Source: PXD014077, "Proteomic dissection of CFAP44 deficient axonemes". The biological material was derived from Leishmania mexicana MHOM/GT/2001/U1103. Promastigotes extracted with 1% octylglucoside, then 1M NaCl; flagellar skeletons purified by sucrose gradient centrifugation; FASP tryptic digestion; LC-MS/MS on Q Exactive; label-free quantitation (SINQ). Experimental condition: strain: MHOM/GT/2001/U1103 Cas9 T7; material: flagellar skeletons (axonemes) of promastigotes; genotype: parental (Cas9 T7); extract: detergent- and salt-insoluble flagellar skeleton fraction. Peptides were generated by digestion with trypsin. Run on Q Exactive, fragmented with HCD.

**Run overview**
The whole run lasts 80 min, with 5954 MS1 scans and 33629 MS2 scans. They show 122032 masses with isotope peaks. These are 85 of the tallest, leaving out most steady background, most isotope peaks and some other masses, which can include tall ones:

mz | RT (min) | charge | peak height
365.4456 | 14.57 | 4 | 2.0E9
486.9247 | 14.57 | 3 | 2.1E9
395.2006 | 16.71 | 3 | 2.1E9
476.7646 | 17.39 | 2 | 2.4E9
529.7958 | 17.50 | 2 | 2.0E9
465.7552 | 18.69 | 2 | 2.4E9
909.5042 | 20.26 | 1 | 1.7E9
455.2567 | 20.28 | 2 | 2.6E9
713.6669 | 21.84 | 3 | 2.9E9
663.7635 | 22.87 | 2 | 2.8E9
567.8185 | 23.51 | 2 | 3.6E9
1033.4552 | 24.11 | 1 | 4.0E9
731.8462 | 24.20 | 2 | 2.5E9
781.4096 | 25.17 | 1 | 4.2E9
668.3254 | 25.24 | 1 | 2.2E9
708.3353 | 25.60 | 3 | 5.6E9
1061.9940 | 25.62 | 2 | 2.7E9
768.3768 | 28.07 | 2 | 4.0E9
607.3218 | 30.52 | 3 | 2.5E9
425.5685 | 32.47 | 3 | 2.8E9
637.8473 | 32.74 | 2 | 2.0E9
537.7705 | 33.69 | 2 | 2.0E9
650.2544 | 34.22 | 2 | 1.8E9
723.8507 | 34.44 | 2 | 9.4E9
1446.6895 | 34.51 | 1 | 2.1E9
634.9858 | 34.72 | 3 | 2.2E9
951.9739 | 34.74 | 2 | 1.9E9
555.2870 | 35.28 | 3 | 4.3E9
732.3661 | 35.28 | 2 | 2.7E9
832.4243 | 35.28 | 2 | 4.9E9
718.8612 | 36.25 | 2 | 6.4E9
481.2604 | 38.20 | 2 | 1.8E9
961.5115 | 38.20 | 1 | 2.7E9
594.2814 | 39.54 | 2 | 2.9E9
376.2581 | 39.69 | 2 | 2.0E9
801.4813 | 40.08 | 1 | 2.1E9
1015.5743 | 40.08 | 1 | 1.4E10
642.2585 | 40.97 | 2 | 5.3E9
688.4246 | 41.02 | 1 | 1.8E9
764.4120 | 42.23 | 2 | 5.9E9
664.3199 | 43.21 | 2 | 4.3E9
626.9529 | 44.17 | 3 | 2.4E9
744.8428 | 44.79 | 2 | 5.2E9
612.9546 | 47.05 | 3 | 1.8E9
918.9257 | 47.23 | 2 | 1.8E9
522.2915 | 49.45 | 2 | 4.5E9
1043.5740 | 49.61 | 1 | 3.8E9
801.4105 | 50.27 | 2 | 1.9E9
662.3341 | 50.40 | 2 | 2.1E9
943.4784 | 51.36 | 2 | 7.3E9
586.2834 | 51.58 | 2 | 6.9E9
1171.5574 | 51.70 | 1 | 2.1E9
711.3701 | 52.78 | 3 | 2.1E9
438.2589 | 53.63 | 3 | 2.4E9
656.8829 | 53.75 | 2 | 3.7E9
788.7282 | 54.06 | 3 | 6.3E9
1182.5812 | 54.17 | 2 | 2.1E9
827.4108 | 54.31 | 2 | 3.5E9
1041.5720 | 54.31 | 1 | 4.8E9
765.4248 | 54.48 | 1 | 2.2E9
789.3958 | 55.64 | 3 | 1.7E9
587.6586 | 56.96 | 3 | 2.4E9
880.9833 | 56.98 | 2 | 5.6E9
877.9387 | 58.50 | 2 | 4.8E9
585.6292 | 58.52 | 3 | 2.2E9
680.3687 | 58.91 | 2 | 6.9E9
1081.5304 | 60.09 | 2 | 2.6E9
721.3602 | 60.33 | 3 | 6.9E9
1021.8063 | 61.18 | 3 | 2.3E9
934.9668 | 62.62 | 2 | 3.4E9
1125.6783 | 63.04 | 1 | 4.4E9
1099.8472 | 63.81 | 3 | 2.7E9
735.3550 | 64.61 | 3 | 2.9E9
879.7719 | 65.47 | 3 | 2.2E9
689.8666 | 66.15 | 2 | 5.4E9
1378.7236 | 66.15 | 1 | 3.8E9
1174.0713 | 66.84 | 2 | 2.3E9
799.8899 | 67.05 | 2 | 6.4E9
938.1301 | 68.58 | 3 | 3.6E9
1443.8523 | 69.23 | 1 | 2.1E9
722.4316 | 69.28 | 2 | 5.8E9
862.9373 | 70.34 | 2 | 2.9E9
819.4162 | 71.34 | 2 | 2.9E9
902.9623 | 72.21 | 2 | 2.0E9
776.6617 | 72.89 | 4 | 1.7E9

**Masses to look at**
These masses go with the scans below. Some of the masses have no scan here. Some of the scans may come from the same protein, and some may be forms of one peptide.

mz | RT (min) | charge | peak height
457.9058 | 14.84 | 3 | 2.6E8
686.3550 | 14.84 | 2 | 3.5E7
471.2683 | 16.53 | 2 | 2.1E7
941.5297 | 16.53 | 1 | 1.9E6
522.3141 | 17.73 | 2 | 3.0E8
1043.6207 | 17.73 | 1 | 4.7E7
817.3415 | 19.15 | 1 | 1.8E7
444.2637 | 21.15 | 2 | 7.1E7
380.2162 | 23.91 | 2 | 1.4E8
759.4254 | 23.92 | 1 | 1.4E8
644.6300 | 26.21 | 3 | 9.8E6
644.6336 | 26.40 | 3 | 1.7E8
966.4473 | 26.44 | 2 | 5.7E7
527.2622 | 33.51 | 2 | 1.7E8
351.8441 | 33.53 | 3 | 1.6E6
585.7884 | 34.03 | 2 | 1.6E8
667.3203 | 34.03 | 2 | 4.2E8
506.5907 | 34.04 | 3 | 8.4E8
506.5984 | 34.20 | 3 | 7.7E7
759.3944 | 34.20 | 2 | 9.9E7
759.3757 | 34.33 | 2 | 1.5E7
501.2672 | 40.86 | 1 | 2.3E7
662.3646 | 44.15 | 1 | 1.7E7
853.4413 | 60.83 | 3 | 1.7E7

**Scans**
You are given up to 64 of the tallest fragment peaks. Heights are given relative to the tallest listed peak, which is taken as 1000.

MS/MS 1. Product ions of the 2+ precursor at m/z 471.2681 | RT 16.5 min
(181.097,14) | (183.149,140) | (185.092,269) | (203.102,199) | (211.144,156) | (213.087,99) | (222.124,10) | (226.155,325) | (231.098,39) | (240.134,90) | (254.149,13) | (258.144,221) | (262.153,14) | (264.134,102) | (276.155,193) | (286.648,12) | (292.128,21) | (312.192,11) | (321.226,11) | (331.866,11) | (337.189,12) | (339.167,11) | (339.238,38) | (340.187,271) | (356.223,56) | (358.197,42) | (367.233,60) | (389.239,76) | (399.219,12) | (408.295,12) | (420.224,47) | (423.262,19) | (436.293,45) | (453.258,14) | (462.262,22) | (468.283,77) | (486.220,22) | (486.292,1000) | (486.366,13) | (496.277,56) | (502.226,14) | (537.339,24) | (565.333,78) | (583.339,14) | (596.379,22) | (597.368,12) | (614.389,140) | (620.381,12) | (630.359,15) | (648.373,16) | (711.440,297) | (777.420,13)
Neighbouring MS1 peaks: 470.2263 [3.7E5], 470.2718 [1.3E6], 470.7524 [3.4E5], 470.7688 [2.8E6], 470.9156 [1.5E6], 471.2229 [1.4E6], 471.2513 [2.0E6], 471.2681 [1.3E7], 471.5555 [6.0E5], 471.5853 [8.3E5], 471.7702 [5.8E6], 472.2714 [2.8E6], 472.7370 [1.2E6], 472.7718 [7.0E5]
Matched peaks: y2+ (276.155) | y3+ (389.239) | y4+ (486.292) | y5+ (614.389) | y6+ (711.440) | y6++ (356.223) | b2+ (231.098) | y2-H2O+ (258.144) | y4-H2O+ (468.283) | y5-H2O+ (596.379) | b2-H2O+ (213.087) | b6-H2O+ (648.373) | b7-H2O+ (777.420) | a2+ (203.102) | precursor-H2O++ (462.262) | int PL-CO (183.149) | int PL (211.144) | int PK (226.155) | int KPL (339.238) | int PLE (340.187) | int PKPL (436.293) | int PKPLE (565.333)
Peptide candidates:
- ETPKPLEK: 0.99
Protein: I/6 autoantigen-like protein (LMXM_22_1460, E9AVX8)

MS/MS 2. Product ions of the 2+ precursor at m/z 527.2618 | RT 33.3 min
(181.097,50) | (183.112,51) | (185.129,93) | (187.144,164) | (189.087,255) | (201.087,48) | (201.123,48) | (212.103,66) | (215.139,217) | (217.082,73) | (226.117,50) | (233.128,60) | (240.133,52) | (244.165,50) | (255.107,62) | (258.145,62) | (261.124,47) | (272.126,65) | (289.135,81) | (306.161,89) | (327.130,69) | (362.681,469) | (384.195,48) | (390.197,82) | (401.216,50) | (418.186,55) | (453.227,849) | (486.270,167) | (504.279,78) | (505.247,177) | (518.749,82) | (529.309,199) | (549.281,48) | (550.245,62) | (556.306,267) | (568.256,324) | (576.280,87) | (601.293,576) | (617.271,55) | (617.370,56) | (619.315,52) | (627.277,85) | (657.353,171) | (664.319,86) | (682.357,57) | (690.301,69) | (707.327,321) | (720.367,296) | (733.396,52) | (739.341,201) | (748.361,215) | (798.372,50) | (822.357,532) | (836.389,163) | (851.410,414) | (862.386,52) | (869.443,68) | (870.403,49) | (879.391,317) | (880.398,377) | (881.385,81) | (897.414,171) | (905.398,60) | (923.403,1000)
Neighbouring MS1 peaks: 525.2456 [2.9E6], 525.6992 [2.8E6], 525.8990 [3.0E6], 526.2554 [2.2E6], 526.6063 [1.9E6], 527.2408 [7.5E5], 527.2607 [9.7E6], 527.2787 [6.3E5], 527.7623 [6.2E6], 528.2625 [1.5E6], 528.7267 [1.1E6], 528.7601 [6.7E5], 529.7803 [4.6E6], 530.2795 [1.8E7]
Matched peaks: y2+ (306.161) | y3+ (453.227) | y4+ (568.256) | y5++ (362.681) | b2+ (215.139) | b4+ (486.270) | b5+ (601.293) | b6+ (748.361) | y2-NH3+ (289.135) | y4-H2O+ (550.245) | y5-NH3+ (707.327) | y6-NH3+ (822.357) | y7-NH3+ (923.403) | a2+ (187.144) | a6+ (720.367) | precursor-NH3++ (518.749) | int TD-CO (189.087) | int TD (217.082)
Peptide candidates:
- ITDRDFMR: 0.99
Protein: I/6 autoantigen-like protein (LMXM_22_1460, E9AVX8)

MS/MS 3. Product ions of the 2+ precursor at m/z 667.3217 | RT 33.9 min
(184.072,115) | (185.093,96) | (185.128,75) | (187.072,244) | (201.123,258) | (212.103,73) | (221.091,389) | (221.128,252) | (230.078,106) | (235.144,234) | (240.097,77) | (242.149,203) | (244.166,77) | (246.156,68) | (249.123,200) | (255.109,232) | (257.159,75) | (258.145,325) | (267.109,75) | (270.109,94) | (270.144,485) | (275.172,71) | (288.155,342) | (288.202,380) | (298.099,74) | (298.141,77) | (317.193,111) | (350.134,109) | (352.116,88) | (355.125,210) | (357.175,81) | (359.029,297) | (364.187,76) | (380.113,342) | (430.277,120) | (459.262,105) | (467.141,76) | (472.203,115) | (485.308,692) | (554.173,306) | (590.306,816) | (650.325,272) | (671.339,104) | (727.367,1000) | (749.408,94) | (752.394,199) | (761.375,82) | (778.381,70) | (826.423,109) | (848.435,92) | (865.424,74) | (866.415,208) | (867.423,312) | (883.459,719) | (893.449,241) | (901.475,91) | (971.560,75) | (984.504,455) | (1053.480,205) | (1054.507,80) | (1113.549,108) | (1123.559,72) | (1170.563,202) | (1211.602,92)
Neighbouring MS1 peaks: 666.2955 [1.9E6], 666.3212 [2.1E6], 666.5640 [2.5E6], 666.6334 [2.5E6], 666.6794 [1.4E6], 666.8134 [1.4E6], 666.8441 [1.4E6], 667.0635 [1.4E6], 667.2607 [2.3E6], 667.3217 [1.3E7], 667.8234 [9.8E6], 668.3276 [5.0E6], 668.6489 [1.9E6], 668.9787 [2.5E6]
Matched peaks: y2+ (246.156) | y3+ (317.193) | y4+ (430.277) | y5+ (590.306) | y6+ (727.367) | y6++ (364.187) | y7+ (826.423) | y8+ (883.459) | y9+ (984.504) | y10+ (1113.549) | y11+ (1170.563) | b2+ (221.091) | b3+ (350.134) | int TGV (258.145)
Peptide candidates:
- YGETGVHC(+57.02)LAAR: 0.99
Protein: I/6 autoantigen-like protein (LMXM_22_1460, E9AVX8)

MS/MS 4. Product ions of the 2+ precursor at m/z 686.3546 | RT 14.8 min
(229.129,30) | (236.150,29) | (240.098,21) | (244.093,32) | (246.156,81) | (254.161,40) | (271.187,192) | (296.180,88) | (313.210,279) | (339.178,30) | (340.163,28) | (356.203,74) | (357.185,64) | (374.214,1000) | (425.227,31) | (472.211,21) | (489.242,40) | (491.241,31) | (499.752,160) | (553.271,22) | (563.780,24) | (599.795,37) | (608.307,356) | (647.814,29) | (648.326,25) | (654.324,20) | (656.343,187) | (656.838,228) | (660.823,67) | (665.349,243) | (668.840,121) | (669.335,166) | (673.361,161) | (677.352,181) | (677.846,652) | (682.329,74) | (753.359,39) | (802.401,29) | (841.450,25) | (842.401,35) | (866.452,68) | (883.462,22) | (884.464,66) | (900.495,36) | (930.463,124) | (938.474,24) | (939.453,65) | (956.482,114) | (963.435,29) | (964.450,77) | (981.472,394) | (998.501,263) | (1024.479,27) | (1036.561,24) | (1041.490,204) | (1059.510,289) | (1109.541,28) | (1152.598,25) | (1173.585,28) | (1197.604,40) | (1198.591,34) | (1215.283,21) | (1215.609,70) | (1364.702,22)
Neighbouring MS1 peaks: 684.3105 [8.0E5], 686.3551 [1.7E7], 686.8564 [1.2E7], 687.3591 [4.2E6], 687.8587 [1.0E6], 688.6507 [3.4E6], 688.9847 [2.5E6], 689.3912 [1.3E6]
Matched peaks: y2+ (246.156) | y3+ (374.214) | y4+ (489.242) | y6+ (673.361) | y7+ (802.401) | y8+ (930.463) | y9+ (1059.510) | y10+ (1215.609) | y10++ (608.307) | b2+ (313.210) | b7+ (883.462) | b8+ (998.501) | b8++ (499.752) | b9++ (563.780) | b10+ (1197.604) | y2-NH3+ (229.129) | y3-H2O+ (356.203) | y3-NH3+ (357.185) | y4-NH3+ (472.211) | y6-NH3+ (656.343) | y9-H2O+ (1041.490) | y10-NH3+ (1198.591) | y10-NH3++ (599.795) | b2-NH3+ (296.180) | b3-NH3+ (425.227) | b5-NH3+ (682.329) | b6-NH3+ (753.359) | b7-NH3+ (866.452) | b8-NH3+ (981.472) | b8-NH3++ (491.241) | b9-NH3+ (1109.541) | precursor-H2O++ (677.352) | precursor-NH3++ (677.846) | int DQ (244.093)
Peptide candidates:
- RREQEALDQAR: 0.90
Protein: I/6 autoantigen-like protein (LMXM_22_1460, E9AVX8)

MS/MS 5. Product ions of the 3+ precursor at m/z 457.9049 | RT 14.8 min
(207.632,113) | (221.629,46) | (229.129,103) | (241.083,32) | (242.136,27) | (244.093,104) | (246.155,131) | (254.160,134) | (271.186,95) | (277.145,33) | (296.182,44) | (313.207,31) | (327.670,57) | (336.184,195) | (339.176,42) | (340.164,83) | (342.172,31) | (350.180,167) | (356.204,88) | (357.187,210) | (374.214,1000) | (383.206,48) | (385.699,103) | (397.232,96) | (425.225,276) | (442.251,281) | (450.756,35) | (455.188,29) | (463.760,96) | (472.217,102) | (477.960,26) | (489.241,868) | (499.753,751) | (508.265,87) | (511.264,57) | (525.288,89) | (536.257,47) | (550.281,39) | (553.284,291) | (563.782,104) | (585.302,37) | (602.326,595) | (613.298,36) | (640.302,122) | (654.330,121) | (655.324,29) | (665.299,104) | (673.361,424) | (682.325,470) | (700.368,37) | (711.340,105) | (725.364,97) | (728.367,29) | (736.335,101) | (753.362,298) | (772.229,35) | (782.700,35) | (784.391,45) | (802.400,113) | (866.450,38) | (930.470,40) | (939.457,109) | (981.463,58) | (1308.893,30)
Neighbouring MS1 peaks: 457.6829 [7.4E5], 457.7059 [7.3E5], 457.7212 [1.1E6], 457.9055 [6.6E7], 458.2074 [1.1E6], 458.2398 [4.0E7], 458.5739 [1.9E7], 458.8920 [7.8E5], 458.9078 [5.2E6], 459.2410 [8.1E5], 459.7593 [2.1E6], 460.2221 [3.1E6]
The same neutral mass as scan 4, at another charge and at about the same time. Recurring here: that scan's b8++, b9++, y2+, y3+, y4+, y6+, y7+ and y8+.
Matched peaks: y2+ (246.155) | y3+ (374.214) | y4+ (489.241) | y5+ (602.326) | y6+ (673.361) | y7+ (802.400) | y8+ (930.470) | b2+ (313.207) | b3+ (442.251) | b3++ (221.629) | b5++ (350.180) | b6++ (385.699) | b8++ (499.753) | b9++ (563.782) | y2-NH3+ (229.129) | y3-H2O+ (356.204) | y3-NH3+ (357.187) | y4-NH3+ (472.217) | y5-NH3+ (585.302) | y7-H2O+ (784.391) | b2-NH3+ (296.182) | b3-NH3+ (425.225) | b4-NH3+ (553.284) | b4-NH3++ (277.145) | b5-NH3+ (682.325) | b6-NH3+ (753.362) | b7-NH3+ (866.450) | int DQ (244.093)
Peptide candidates:
- RREQEALDQAR: 0.90
Protein: I/6 autoantigen-like protein (LMXM_22_1460, E9AVX8)

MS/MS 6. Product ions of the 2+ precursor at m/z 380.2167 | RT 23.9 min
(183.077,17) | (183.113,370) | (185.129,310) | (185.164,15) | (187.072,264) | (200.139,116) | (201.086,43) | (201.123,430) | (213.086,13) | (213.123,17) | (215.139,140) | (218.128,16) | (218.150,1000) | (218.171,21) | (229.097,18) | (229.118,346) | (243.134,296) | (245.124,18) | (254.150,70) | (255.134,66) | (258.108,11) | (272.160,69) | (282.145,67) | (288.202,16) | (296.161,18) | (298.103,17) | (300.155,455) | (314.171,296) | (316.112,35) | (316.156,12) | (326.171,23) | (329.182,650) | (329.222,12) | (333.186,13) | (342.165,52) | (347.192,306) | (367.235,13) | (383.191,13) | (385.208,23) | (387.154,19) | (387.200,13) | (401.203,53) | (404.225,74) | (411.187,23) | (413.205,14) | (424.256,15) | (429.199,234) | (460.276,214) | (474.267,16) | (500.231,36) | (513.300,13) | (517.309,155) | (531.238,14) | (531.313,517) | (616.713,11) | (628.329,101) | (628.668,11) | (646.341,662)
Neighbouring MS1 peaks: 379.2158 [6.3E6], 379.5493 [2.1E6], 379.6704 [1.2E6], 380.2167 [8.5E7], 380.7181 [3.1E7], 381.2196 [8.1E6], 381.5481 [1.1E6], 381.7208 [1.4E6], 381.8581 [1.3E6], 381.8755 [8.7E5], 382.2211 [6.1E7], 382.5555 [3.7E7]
Matched peaks: y2+ (218.150) | y3+ (347.192) | y4+ (460.276) | y5+ (531.313) | y6+ (646.341) | b2+ (229.118) | b3+ (300.155) | y2-H2O+ (200.139) | y3-H2O+ (329.182) | y5-H2O+ (513.300) | y6-H2O+ (628.329) | b3-H2O+ (282.145) | a2+ (201.123) | a3+ (272.160) | int EA-H2O (183.077) | int AL (185.129) | int DA (187.072) | int EA (201.086) | int LE-CO (215.139) | int LE (243.134) | int ALE-H2O (296.161) | int ALE (314.171) | int ALEA (385.208) | int DALE (429.199)
Peptide candidates:
- LDALEAK: 0.99
Protein: I/6 autoantigen-like protein (LMXM_22_1460, E9AVX8)

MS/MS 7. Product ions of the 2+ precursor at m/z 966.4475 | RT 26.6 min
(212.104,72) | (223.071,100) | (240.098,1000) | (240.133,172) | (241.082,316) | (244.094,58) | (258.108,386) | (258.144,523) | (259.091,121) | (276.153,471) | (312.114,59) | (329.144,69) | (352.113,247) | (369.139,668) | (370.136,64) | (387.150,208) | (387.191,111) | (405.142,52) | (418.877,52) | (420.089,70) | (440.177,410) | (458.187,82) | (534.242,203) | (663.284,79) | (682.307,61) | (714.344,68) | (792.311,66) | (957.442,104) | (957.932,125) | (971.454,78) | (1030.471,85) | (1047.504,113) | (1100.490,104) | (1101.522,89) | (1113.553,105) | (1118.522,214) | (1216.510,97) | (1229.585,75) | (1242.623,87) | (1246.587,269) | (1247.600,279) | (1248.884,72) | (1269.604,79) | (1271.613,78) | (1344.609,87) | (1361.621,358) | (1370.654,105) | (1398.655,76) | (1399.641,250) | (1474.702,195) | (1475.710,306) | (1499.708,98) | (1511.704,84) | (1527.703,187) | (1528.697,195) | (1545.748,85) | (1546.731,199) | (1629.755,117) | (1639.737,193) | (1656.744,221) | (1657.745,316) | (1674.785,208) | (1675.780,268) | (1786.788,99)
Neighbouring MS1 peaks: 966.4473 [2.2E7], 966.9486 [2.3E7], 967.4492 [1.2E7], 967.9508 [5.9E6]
Matched peaks: y2+ (276.153) | y4+ (534.242) | y5+ (663.284) | y6+ (792.311) | y8+ (1047.504) | y9+ (1118.522) | y10+ (1246.587) | y11+ (1361.621) | y12+ (1474.702) | y13+ (1545.748) | y14+ (1674.785) | b2+ (258.108) | b3+ (387.150) | b4+ (458.187) | b11+ (1269.604) | b12+ (1398.655) | b13+ (1527.703) | b14+ (1656.744) | y2-H2O+ (258.144) | y3-H2O+ (387.191) | y8-NH3+ (1030.471) | y9-NH3+ (1101.522) | y10-NH3+ (1229.585) | y11-NH3+ (1344.609) | y13-NH3+ (1528.697) | y14-NH3+ (1657.745) | b2-H2O+ (240.098) | b2-NH3+ (241.082) | b3-H2O+ (369.139) | b4-H2O+ (440.177) | b14-NH3+ (1639.737) | a12+ (1370.654) | precursor-H2O++ (957.442) | precursor-NH3++ (957.932) | int DQ (244.094) | int EE (259.091) | int QEA (329.144) | y10+ iso1 (1247.600) | y12+ iso1 (1475.710) | y14+ iso1 (1675.780)
Peptide candidates:
- EQEALDQARVEEEEEK: 0.99
Protein: I/6 autoantigen-like protein (LMXM_22_1460, E9AVX8)

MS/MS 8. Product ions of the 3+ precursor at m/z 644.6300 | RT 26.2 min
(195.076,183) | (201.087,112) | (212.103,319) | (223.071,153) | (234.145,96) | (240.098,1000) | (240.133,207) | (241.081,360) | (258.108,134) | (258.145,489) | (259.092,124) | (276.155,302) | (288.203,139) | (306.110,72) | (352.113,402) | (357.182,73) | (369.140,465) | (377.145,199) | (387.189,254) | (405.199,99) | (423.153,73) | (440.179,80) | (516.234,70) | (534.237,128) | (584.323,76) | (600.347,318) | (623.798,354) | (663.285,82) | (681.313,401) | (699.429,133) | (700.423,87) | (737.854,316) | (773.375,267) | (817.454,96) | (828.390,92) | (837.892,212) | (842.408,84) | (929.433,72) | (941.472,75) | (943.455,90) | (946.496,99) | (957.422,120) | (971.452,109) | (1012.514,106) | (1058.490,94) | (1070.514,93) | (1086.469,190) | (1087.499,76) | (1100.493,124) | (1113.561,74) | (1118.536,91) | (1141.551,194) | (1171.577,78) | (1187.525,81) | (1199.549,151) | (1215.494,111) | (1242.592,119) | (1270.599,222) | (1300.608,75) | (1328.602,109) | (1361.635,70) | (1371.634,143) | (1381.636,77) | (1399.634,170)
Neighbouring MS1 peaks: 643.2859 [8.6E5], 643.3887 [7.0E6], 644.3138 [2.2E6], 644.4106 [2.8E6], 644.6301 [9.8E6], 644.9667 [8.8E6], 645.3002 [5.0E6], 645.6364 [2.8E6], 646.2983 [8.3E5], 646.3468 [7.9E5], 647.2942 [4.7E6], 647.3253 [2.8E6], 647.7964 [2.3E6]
The same neutral mass as scan 7, in a different charge state and at about the same time. Recurring here: that scan's b2+, y2+, y4+, y5+, y9+ and y11+.
Matched peaks: y2+ (276.155) | y3+ (405.199) | y4+ (534.237) | y5+ (663.285) | y9+ (1118.536) | y10++ (623.798) | y11+ (1361.635) | y11++ (681.313) | y12++ (737.854) | y13++ (773.375) | y14++ (837.892) | b2+ (258.108) | y2-H2O+ (258.145) | y3-H2O+ (387.189) | y4-H2O+ (516.234) | b2-H2O+ (240.098) | b2-NH3+ (241.081) | b3-H2O+ (369.140) | b4-H2O+ (440.179) | b12-NH3+ (1381.636) | int EA (201.087) | int EE (259.092)
Peptide candidates:
- EQEALDQARVEEEEEK: 0.99
Protein: I/6 autoantigen-like protein (LMXM_22_1460, E9AVX8)

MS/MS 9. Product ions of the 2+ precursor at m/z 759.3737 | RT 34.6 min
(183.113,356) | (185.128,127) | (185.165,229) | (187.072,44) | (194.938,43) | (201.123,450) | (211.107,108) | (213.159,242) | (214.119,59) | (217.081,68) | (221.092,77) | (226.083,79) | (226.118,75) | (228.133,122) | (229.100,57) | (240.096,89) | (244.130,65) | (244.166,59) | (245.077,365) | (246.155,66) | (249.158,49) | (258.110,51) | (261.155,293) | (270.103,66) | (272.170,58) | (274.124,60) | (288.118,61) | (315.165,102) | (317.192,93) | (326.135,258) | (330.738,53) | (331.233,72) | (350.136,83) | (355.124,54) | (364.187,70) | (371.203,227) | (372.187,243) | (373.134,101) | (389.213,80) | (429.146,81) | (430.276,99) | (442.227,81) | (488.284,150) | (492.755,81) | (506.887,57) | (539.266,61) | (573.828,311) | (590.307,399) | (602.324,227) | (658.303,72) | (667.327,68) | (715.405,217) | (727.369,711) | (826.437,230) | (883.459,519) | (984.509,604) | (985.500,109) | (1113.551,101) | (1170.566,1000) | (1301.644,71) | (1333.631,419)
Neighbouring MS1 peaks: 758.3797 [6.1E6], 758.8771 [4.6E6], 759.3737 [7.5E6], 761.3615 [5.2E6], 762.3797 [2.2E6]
Relative to scan 3, this peptide measures about 184.10 Da heavier. Shared peaks include that scan's y4+, y5+, y6+, y7+, y8+, y9+, y10+ and y11+.
Matched peaks: y2+ (246.155) | y3+ (317.192) | y4+ (430.276) | y5+ (590.307) | y6+ (727.369) | y7+ (826.437) | y8+ (883.459) | y8++ (442.227) | y9+ (984.509) | y9++ (492.755) | y10+ (1113.551) | y11+ (1170.566) | y12+ (1333.631) | y12++ (667.327) | b2+ (185.128) | y12-H2O++ (658.303) | int GE (187.072) | int YG (221.092) | int C(+57.02)L (274.124) | int GET (288.118) | int YGE (350.136)
Peptide candidates:
- ALYGETGVHC(+57.02)LAAR: 0.90
Protein: I/6 autoantigen-like protein (LMXM_22_1460, E9AVX8)

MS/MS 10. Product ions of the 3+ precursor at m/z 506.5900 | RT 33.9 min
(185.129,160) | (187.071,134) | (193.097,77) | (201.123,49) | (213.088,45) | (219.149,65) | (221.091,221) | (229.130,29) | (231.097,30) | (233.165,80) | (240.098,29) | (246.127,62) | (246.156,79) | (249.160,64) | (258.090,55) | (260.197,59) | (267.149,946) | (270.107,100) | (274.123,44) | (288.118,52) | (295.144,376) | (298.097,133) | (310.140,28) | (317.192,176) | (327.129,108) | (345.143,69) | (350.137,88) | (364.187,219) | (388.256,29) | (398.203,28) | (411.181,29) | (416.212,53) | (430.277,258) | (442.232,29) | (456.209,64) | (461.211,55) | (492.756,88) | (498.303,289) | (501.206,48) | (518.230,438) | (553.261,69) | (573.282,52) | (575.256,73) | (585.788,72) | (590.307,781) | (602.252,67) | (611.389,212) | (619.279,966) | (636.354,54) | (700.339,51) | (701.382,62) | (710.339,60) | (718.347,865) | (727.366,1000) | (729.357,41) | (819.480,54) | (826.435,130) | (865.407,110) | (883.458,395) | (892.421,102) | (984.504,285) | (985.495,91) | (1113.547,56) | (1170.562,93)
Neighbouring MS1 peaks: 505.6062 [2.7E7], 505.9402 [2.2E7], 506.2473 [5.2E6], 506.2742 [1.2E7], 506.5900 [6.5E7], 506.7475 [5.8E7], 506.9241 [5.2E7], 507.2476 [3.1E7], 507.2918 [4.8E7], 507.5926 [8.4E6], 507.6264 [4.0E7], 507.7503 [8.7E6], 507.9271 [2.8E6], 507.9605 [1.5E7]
The same neutral mass as scan 9, at another charge. The peaks in common include scan 9's y6+, y7+, y8+, y8++, y9+, y9++, y10+ and y11+.
Matched peaks: y2+ (246.156) | y3+ (317.192) | y4+ (430.277) | y5+ (590.307) | y6+ (727.366) | y6++ (364.187) | y7+ (826.435) | y8+ (883.458) | y8++ (442.232) | y9+ (984.504) | y9++ (492.756) | y10+ (1113.547) | y11+ (1170.562) | y11++ (585.788) | b2+ (185.129) | y2-NH3+ (229.130) | y5-NH3+ (573.282) | y6-NH3+ (710.339) | int GET-H2O (270.107) | int GET (288.118) | int GETG (345.143) | int YGE (350.137) | int HC(+57.02)L (411.181)
Peptide candidates:
- ALYGETGVHC(+57.02)LAAR: 0.99
Protein: I/6 autoantigen-like protein (LMXM_22_1460, E9AVX8)

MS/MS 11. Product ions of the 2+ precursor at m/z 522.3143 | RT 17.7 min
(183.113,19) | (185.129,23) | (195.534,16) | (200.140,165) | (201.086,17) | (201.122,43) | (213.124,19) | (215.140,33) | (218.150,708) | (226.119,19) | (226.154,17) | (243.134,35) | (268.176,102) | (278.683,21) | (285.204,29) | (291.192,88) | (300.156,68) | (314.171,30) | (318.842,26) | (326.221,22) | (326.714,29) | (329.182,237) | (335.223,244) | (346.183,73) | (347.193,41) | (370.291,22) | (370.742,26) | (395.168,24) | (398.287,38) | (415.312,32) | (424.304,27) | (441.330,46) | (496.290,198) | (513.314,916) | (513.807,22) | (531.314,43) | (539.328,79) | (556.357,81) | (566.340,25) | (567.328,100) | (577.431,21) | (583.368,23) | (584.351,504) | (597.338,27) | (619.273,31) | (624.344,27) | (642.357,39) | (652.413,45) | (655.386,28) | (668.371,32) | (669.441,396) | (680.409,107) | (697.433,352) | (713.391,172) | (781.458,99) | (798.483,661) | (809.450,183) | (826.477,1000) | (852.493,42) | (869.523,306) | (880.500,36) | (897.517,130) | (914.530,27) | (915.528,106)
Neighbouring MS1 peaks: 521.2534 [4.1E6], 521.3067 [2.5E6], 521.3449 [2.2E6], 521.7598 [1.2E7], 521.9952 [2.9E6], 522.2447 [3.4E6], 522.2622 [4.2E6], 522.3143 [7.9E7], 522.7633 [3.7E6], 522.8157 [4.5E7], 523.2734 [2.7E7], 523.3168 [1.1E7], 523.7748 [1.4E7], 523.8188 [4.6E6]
Relative to scan 6, this peptide measures about 284.20 Da heavier. Shared peaks include scan 6's y2+, y3+ and y5+. Moved by the same mass: that scan's b2+ to 513.314 (b4+ here), b3+ to 584.351 (b5+ here).
Matched peaks: y2+ (218.150) | y3+ (347.193) | y5+ (531.314) | b2+ (285.204) | b3+ (398.287) | b4+ (513.314) | b5+ (584.351) | b6+ (697.433) | b7+ (826.477) | b8+ (897.517) | y2-H2O+ (200.140) | y2-NH3+ (201.122) | y3-H2O+ (329.182) | b2-NH3+ (268.176) | b4-NH3+ (496.290) | b5-H2O+ (566.340) | b5-NH3+ (567.328) | b6-NH3+ (680.409) | b7-NH3+ (809.450) | a3+ (370.291) | a5+ (556.357) | a6+ (669.441) | a7+ (798.483) | a8+ (869.523) | int AL (185.129) | int EA (201.086) | int LE-CO (215.140) | int LE (243.134) | int LDA (300.156) | int ALE (314.171)
Peptide candidates:
- RKLDALEAK: 0.98
Protein: I/6 autoantigen-like protein (LMXM_22_1460, E9AVX8)

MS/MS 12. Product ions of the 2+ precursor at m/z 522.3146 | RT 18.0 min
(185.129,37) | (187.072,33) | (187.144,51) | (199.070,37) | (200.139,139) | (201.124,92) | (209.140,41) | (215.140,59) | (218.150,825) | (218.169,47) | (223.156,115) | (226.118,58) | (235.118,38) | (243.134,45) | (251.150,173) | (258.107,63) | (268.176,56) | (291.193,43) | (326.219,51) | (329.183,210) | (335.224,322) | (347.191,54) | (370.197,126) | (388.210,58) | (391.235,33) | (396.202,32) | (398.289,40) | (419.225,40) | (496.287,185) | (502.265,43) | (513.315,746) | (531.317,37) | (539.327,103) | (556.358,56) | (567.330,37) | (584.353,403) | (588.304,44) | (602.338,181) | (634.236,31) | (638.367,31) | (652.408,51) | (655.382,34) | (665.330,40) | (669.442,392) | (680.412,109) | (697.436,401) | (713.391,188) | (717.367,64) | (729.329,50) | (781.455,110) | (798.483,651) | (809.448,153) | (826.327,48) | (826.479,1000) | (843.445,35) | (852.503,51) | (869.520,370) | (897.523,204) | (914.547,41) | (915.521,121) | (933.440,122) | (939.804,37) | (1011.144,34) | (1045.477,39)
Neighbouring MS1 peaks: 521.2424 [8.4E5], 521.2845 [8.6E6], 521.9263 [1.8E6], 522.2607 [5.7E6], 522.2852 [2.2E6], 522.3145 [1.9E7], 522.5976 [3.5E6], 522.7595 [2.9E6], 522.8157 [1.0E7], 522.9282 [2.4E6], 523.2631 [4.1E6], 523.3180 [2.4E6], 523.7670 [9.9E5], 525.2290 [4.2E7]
The same precursor as scan 11 and at about the same time. The peaks in common include that scan's b4+, b5+, b6+, b7+, b8+, y2+, y3+ and y5+.
Matched peaks: y2+ (218.150) | y3+ (347.191) | y5+ (531.317) | b3+ (398.289) | b4+ (513.315) | b5+ (584.353) | b6+ (697.436) | b7+ (826.479) | b8+ (897.523) | y2-H2O+ (200.139) | y2-NH3+ (201.124) | y3-H2O+ (329.183) | y8-H2O+ (869.520) | b2-NH3+ (268.176) | b4-NH3+ (496.287) | b5-NH3+ (567.330) | b6-NH3+ (680.412) | b7-NH3+ (809.448) | a5+ (556.358) | a6+ (669.442) | a7+ (798.483) | int AL (185.129) | int DA (187.072) | int LE-CO (215.140) | int LE (243.134)
Peptide candidates:
- RKLDALEAK: 0.98
Protein: I/6 autoantigen-like protein (LMXM_22_1460, E9AVX8)

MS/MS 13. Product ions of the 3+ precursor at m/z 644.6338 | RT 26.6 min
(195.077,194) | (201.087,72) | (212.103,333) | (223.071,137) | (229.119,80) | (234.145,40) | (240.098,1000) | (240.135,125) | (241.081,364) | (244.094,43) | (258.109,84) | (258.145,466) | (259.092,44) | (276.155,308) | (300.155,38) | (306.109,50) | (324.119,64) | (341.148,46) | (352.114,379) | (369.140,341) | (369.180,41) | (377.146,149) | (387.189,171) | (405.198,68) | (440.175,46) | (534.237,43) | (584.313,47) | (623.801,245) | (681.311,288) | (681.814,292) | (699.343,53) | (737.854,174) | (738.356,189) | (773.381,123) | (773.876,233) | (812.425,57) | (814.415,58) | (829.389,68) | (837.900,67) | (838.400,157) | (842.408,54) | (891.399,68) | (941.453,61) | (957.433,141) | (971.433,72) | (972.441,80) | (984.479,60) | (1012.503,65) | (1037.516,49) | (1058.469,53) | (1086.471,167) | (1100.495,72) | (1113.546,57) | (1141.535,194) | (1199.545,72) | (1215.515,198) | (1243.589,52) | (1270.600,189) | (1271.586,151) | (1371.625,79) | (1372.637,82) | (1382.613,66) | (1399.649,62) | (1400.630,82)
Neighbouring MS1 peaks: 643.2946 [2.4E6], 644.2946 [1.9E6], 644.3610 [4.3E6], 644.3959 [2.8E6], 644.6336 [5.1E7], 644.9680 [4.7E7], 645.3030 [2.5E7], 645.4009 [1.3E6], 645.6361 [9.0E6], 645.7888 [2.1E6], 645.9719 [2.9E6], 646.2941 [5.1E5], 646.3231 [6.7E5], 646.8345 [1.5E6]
Same neutral mass as scan 7, at another charge and at about the same time. The peaks in common include that scan's b2+, y2+ and y4+.
Matched peaks: y2+ (276.155) | y3+ (405.198) | y4+ (534.237) | y7+ (891.399) | y10++ (623.801) | y11++ (681.311) | y12++ (737.854) | y13++ (773.381) | y14++ (837.900) | b2+ (258.109) | y2-H2O+ (258.145) | y3-H2O+ (387.189) | y14-NH3++ (829.389) | b2-H2O+ (240.098) | b2-NH3+ (241.081) | b3-H2O+ (369.140) | b4-H2O+ (440.175) | int EA (201.087) | int LD (229.119) | int DQ (244.094) | int EE (259.092) | int ALD (300.155) | y11++ iso1 (681.814) | y12++ iso1 (738.356)
Peptide candidates:
- EQEALDQARVEEEEEK: 0.99
Protein: I/6 autoantigen-like protein (LMXM_22_1460, E9AVX8)

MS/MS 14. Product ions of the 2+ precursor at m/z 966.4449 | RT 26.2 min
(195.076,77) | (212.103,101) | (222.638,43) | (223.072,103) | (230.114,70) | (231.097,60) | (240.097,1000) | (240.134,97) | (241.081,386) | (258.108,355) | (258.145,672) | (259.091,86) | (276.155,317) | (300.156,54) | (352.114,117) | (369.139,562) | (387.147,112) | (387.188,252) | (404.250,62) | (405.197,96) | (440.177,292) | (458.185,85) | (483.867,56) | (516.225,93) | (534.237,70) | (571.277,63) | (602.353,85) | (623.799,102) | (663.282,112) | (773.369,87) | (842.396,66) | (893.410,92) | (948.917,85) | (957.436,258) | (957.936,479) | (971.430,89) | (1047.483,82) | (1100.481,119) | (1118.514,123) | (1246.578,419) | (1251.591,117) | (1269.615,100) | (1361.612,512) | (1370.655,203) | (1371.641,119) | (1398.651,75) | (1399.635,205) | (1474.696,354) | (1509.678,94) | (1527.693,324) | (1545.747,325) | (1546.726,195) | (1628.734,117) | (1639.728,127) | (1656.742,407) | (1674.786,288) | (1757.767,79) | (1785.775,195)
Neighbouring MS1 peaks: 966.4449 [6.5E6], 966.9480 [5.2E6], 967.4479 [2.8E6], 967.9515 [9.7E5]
The same neutral mass as scan 13, in a different charge state and at about the same time. The peaks in common include that scan's b2+, y2+, y3+, y4+, y10++ and y13++.
Matched peaks: y2+ (276.155) | y3+ (405.197) | y4+ (534.237) | y5+ (663.282) | y8+ (1047.483) | y9+ (1118.514) | y10+ (1246.578) | y10++ (623.799) | y11+ (1361.612) | y12+ (1474.696) | y13+ (1545.747) | y13++ (773.369) | y14+ (1674.786) | b2+ (258.108) | b3+ (387.147) | b4+ (458.185) | b5+ (571.277) | b11+ (1269.615) | b12+ (1398.651) | b13+ (1527.693) | b14+ (1656.742) | b15+ (1785.775) | b15++ (893.410) | y2-H2O+ (258.145) | y3-H2O+ (387.188) | y4-H2O+ (516.225) | b2-H2O+ (240.097) | b2-NH3+ (241.081) | b3-H2O+ (369.139) | b4-H2O+ (440.177) | b11-H2O+ (1251.591) | b13-H2O+ (1509.678) | b14-NH3+ (1639.728) | a2+ (230.114) | a12+ (1370.655) | a14+ (1628.734) | precursor-H2O++ (957.436) | precursor-NH3++ (957.936) | int EE-CO (231.097) | int EE (259.091) | int ALD (300.156)
Peptide candidates:
- EQEALDQARVEEEEEK: 0.99
Protein: I/6 autoantigen-like protein (LMXM_22_1460, E9AVX8)

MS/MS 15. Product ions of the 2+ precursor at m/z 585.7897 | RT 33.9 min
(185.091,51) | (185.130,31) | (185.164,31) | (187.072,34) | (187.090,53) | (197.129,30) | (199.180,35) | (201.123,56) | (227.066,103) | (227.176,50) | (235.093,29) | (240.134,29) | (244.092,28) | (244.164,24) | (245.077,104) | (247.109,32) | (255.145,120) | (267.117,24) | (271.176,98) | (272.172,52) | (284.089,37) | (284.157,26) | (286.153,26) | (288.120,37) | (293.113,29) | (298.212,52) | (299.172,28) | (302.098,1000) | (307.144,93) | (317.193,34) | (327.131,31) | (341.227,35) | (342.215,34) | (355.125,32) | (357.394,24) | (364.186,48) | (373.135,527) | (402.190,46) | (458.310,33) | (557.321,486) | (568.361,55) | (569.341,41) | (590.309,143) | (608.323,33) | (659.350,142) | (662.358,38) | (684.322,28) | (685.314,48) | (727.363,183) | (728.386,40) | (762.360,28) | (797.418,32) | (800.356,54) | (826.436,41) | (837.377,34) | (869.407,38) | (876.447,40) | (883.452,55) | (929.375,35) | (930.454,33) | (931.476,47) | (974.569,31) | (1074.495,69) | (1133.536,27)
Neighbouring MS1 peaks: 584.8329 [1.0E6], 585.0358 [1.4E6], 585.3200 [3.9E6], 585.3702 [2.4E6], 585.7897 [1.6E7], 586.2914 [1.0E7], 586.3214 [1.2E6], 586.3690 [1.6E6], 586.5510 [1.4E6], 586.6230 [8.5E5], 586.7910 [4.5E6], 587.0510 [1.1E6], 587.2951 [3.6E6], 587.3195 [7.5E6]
Compared with scan 3, the neutral mass is about 163.06 Da lighter. The two peak together, so the shorter may have broken off the longer in the ion source. The peaks in common include that scan's y3+, y5+, y6+, y6++, y7+ and y8+. Shifted by that mass: that scan's b3+ to 187.072 (b2+ here).
Matched peaks: y3+ (317.193) | y5+ (590.309) | y6+ (727.363) | y6++ (364.186) | y7+ (826.436) | y8+ (883.452) | b2+ (187.072) | b3+ (288.120) | b4-H2O+ (327.131)
Peptide candidates:
- GETGVHC(+57.02)LAAR: 0.85
Protein: I/6 autoantigen-like protein (LMXM_22_1460, E9AVX8)

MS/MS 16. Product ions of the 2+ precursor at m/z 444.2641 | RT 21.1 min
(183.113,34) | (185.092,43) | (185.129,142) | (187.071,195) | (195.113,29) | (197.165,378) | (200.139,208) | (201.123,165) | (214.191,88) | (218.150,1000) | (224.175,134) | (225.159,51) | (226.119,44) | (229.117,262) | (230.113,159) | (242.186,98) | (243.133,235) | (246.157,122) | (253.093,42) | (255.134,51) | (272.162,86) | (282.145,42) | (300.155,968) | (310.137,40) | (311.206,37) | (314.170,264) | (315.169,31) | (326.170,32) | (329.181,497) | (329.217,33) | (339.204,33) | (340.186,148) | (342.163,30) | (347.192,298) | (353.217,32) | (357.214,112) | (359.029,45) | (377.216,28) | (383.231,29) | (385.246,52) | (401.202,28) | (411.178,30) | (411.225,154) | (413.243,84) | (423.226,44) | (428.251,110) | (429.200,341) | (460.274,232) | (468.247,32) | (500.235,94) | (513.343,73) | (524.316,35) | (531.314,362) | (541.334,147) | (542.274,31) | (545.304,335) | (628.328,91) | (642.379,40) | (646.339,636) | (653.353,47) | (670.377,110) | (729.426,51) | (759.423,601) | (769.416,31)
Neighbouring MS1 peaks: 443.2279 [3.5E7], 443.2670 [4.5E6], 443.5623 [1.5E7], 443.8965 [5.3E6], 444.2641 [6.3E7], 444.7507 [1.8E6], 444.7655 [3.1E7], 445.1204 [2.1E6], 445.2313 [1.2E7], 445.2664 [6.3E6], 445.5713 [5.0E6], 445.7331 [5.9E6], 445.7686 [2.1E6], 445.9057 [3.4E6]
Relative to scan 6, the neutral mass is about 128.09 Da heavier. Recurring here: scan 6's y2+, y3+, y4+, y5+ and y6+. Shifted by that mass: scan 6's b2+ to 357.214 (b3+ here), b3+ to 428.251 (b4+ here).
Matched peaks: y2+ (218.150) | y3+ (347.192) | y4+ (460.274) | y5+ (531.314) | y6+ (646.339) | y7+ (759.423) | b2+ (242.186) | b3+ (357.214) | b4+ (428.251) | b5+ (541.334) | b6+ (670.377) | y2-H2O+ (200.139) | y2-NH3+ (201.123) | y3-H2O+ (329.181) | y6-H2O+ (628.328) | b2-H2O+ (224.175) | b2-NH3+ (225.159) | b3-H2O+ (339.204) | b3-NH3+ (340.186) | b4-NH3+ (411.225) | b6-NH3+ (653.353) | a2+ (214.191) | a3+ (329.217) | a5+ (513.343) | a6+ (642.379) | int AL (185.129) | int DA (187.071) | int LD (229.117) | int LE (243.133) | int LDA (300.155) | int ALE (314.170) | int DALE (429.200)
Peptide candidates:
- KLDALEAK: 0.99
Protein: I/6 autoantigen-like protein (LMXM_22_1460, E9AVX8)

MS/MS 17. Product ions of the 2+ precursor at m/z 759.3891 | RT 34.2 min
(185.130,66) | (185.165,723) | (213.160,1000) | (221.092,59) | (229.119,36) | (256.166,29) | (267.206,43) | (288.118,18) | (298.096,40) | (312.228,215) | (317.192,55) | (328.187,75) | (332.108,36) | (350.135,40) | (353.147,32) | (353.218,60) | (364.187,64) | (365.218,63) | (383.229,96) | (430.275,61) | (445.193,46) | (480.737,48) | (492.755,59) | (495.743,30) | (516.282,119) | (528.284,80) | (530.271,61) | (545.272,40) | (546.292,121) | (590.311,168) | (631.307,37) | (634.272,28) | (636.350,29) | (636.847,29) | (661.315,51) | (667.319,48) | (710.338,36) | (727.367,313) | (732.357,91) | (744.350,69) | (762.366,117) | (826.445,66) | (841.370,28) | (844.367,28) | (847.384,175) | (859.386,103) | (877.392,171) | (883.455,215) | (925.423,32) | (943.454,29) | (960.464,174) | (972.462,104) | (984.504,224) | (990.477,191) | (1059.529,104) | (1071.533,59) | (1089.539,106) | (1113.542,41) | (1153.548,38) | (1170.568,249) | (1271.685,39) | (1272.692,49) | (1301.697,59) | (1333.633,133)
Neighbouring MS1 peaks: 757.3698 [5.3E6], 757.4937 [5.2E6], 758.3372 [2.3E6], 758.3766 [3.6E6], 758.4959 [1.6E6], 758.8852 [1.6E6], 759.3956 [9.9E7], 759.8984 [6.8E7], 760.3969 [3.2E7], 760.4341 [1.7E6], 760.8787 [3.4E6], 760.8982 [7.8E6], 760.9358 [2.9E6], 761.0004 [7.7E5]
Same neutral mass as scan 10, at another charge and at about the same time. The peaks in common include scan 10's y4+, y5+, y6+, y8+, y9+, y9++, y10+ and y11+.
Matched peaks: y3+ (317.192) | y4+ (430.275) | y5+ (590.311) | y6+ (727.367) | y8+ (883.455) | y9+ (984.504) | y9++ (492.755) | y10+ (1113.542) | y11+ (1170.568) | y12+ (1333.633) | y12++ (667.319) | b2+ (185.130) | y6-NH3+ (710.338) | y11-NH3+ (1153.548) | int LAA (256.166) | int GET (288.118) | int YGE (350.135)
Peptide candidates:
- ALYGETGVHC(+57.02)LAAR: 0.90
Protein: I/6 autoantigen-like protein (LMXM_22_1460, E9AVX8)

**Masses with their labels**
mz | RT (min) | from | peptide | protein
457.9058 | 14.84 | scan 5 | RREQEALDQAR | I/6 autoantigen-like protein (E9AVX8)
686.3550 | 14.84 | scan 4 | RREQEALDQAR | I/6 autoantigen-like protein (E9AVX8)
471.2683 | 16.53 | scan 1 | ETPKPLEK | I/6 autoantigen-like protein (E9AVX8)
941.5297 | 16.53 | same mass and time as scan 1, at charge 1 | ETPKPLEK | I/6 autoantigen-like protein (E9AVX8)
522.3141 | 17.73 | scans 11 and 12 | RKLDALEAK | I/6 autoantigen-like protein (E9AVX8)
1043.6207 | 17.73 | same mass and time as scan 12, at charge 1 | RKLDALEAK | I/6 autoantigen-like protein (E9AVX8)
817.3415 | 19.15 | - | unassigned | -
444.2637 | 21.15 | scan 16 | KLDALEAK | I/6 autoantigen-like protein (E9AVX8)
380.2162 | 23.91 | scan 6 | LDALEAK | I/6 autoantigen-like protein (E9AVX8)
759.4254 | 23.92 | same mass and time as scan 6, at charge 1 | LDALEAK | I/6 autoantigen-like protein (E9AVX8)
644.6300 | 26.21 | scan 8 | EQEALDQARVEEEEEK | I/6 autoantigen-like protein (E9AVX8)
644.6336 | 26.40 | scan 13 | EQEALDQARVEEEEEK | I/6 autoantigen-like protein (E9AVX8)
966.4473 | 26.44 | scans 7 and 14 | EQEALDQARVEEEEEK | I/6 autoantigen-like protein (E9AVX8)
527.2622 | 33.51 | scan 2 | ITDRDFMR | I/6 autoantigen-like protein (E9AVX8)
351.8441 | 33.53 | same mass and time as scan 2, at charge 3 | ITDRDFMR | I/6 autoantigen-like protein (E9AVX8)
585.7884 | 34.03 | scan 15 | GETGVHC(+57.02)LAAR | I/6 autoantigen-like protein (E9AVX8)
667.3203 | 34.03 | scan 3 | YGETGVHC(+57.02)LAAR | I/6 autoantigen-like protein (E9AVX8)
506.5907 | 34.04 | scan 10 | ALYGETGVHC(+57.02)LAAR | I/6 autoantigen-like protein (E9AVX8)
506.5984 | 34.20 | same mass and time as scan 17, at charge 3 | ALYGETGVHC(+57.02)LAAR | I/6 autoantigen-like protein (E9AVX8)
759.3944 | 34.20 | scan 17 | ALYGETGVHC(+57.02)LAAR | I/6 autoantigen-like protein (E9AVX8)
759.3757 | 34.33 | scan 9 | ALYGETGVHC(+57.02)LAAR | I/6 autoantigen-like protein (E9AVX8)
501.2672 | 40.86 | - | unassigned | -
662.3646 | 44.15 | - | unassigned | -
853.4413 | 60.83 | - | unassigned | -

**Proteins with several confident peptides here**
- Scans 1, 2, 3, 4, 5, 6, 7, 8, 9, 10, 11, 12, 13, 14, 15, 16 and 17: 10 peptides of I/6 autoantigen-like protein (LMXM_22_1460, E9AVX8). These scans cover residues 131-179 and 186-193 of its 204 residues.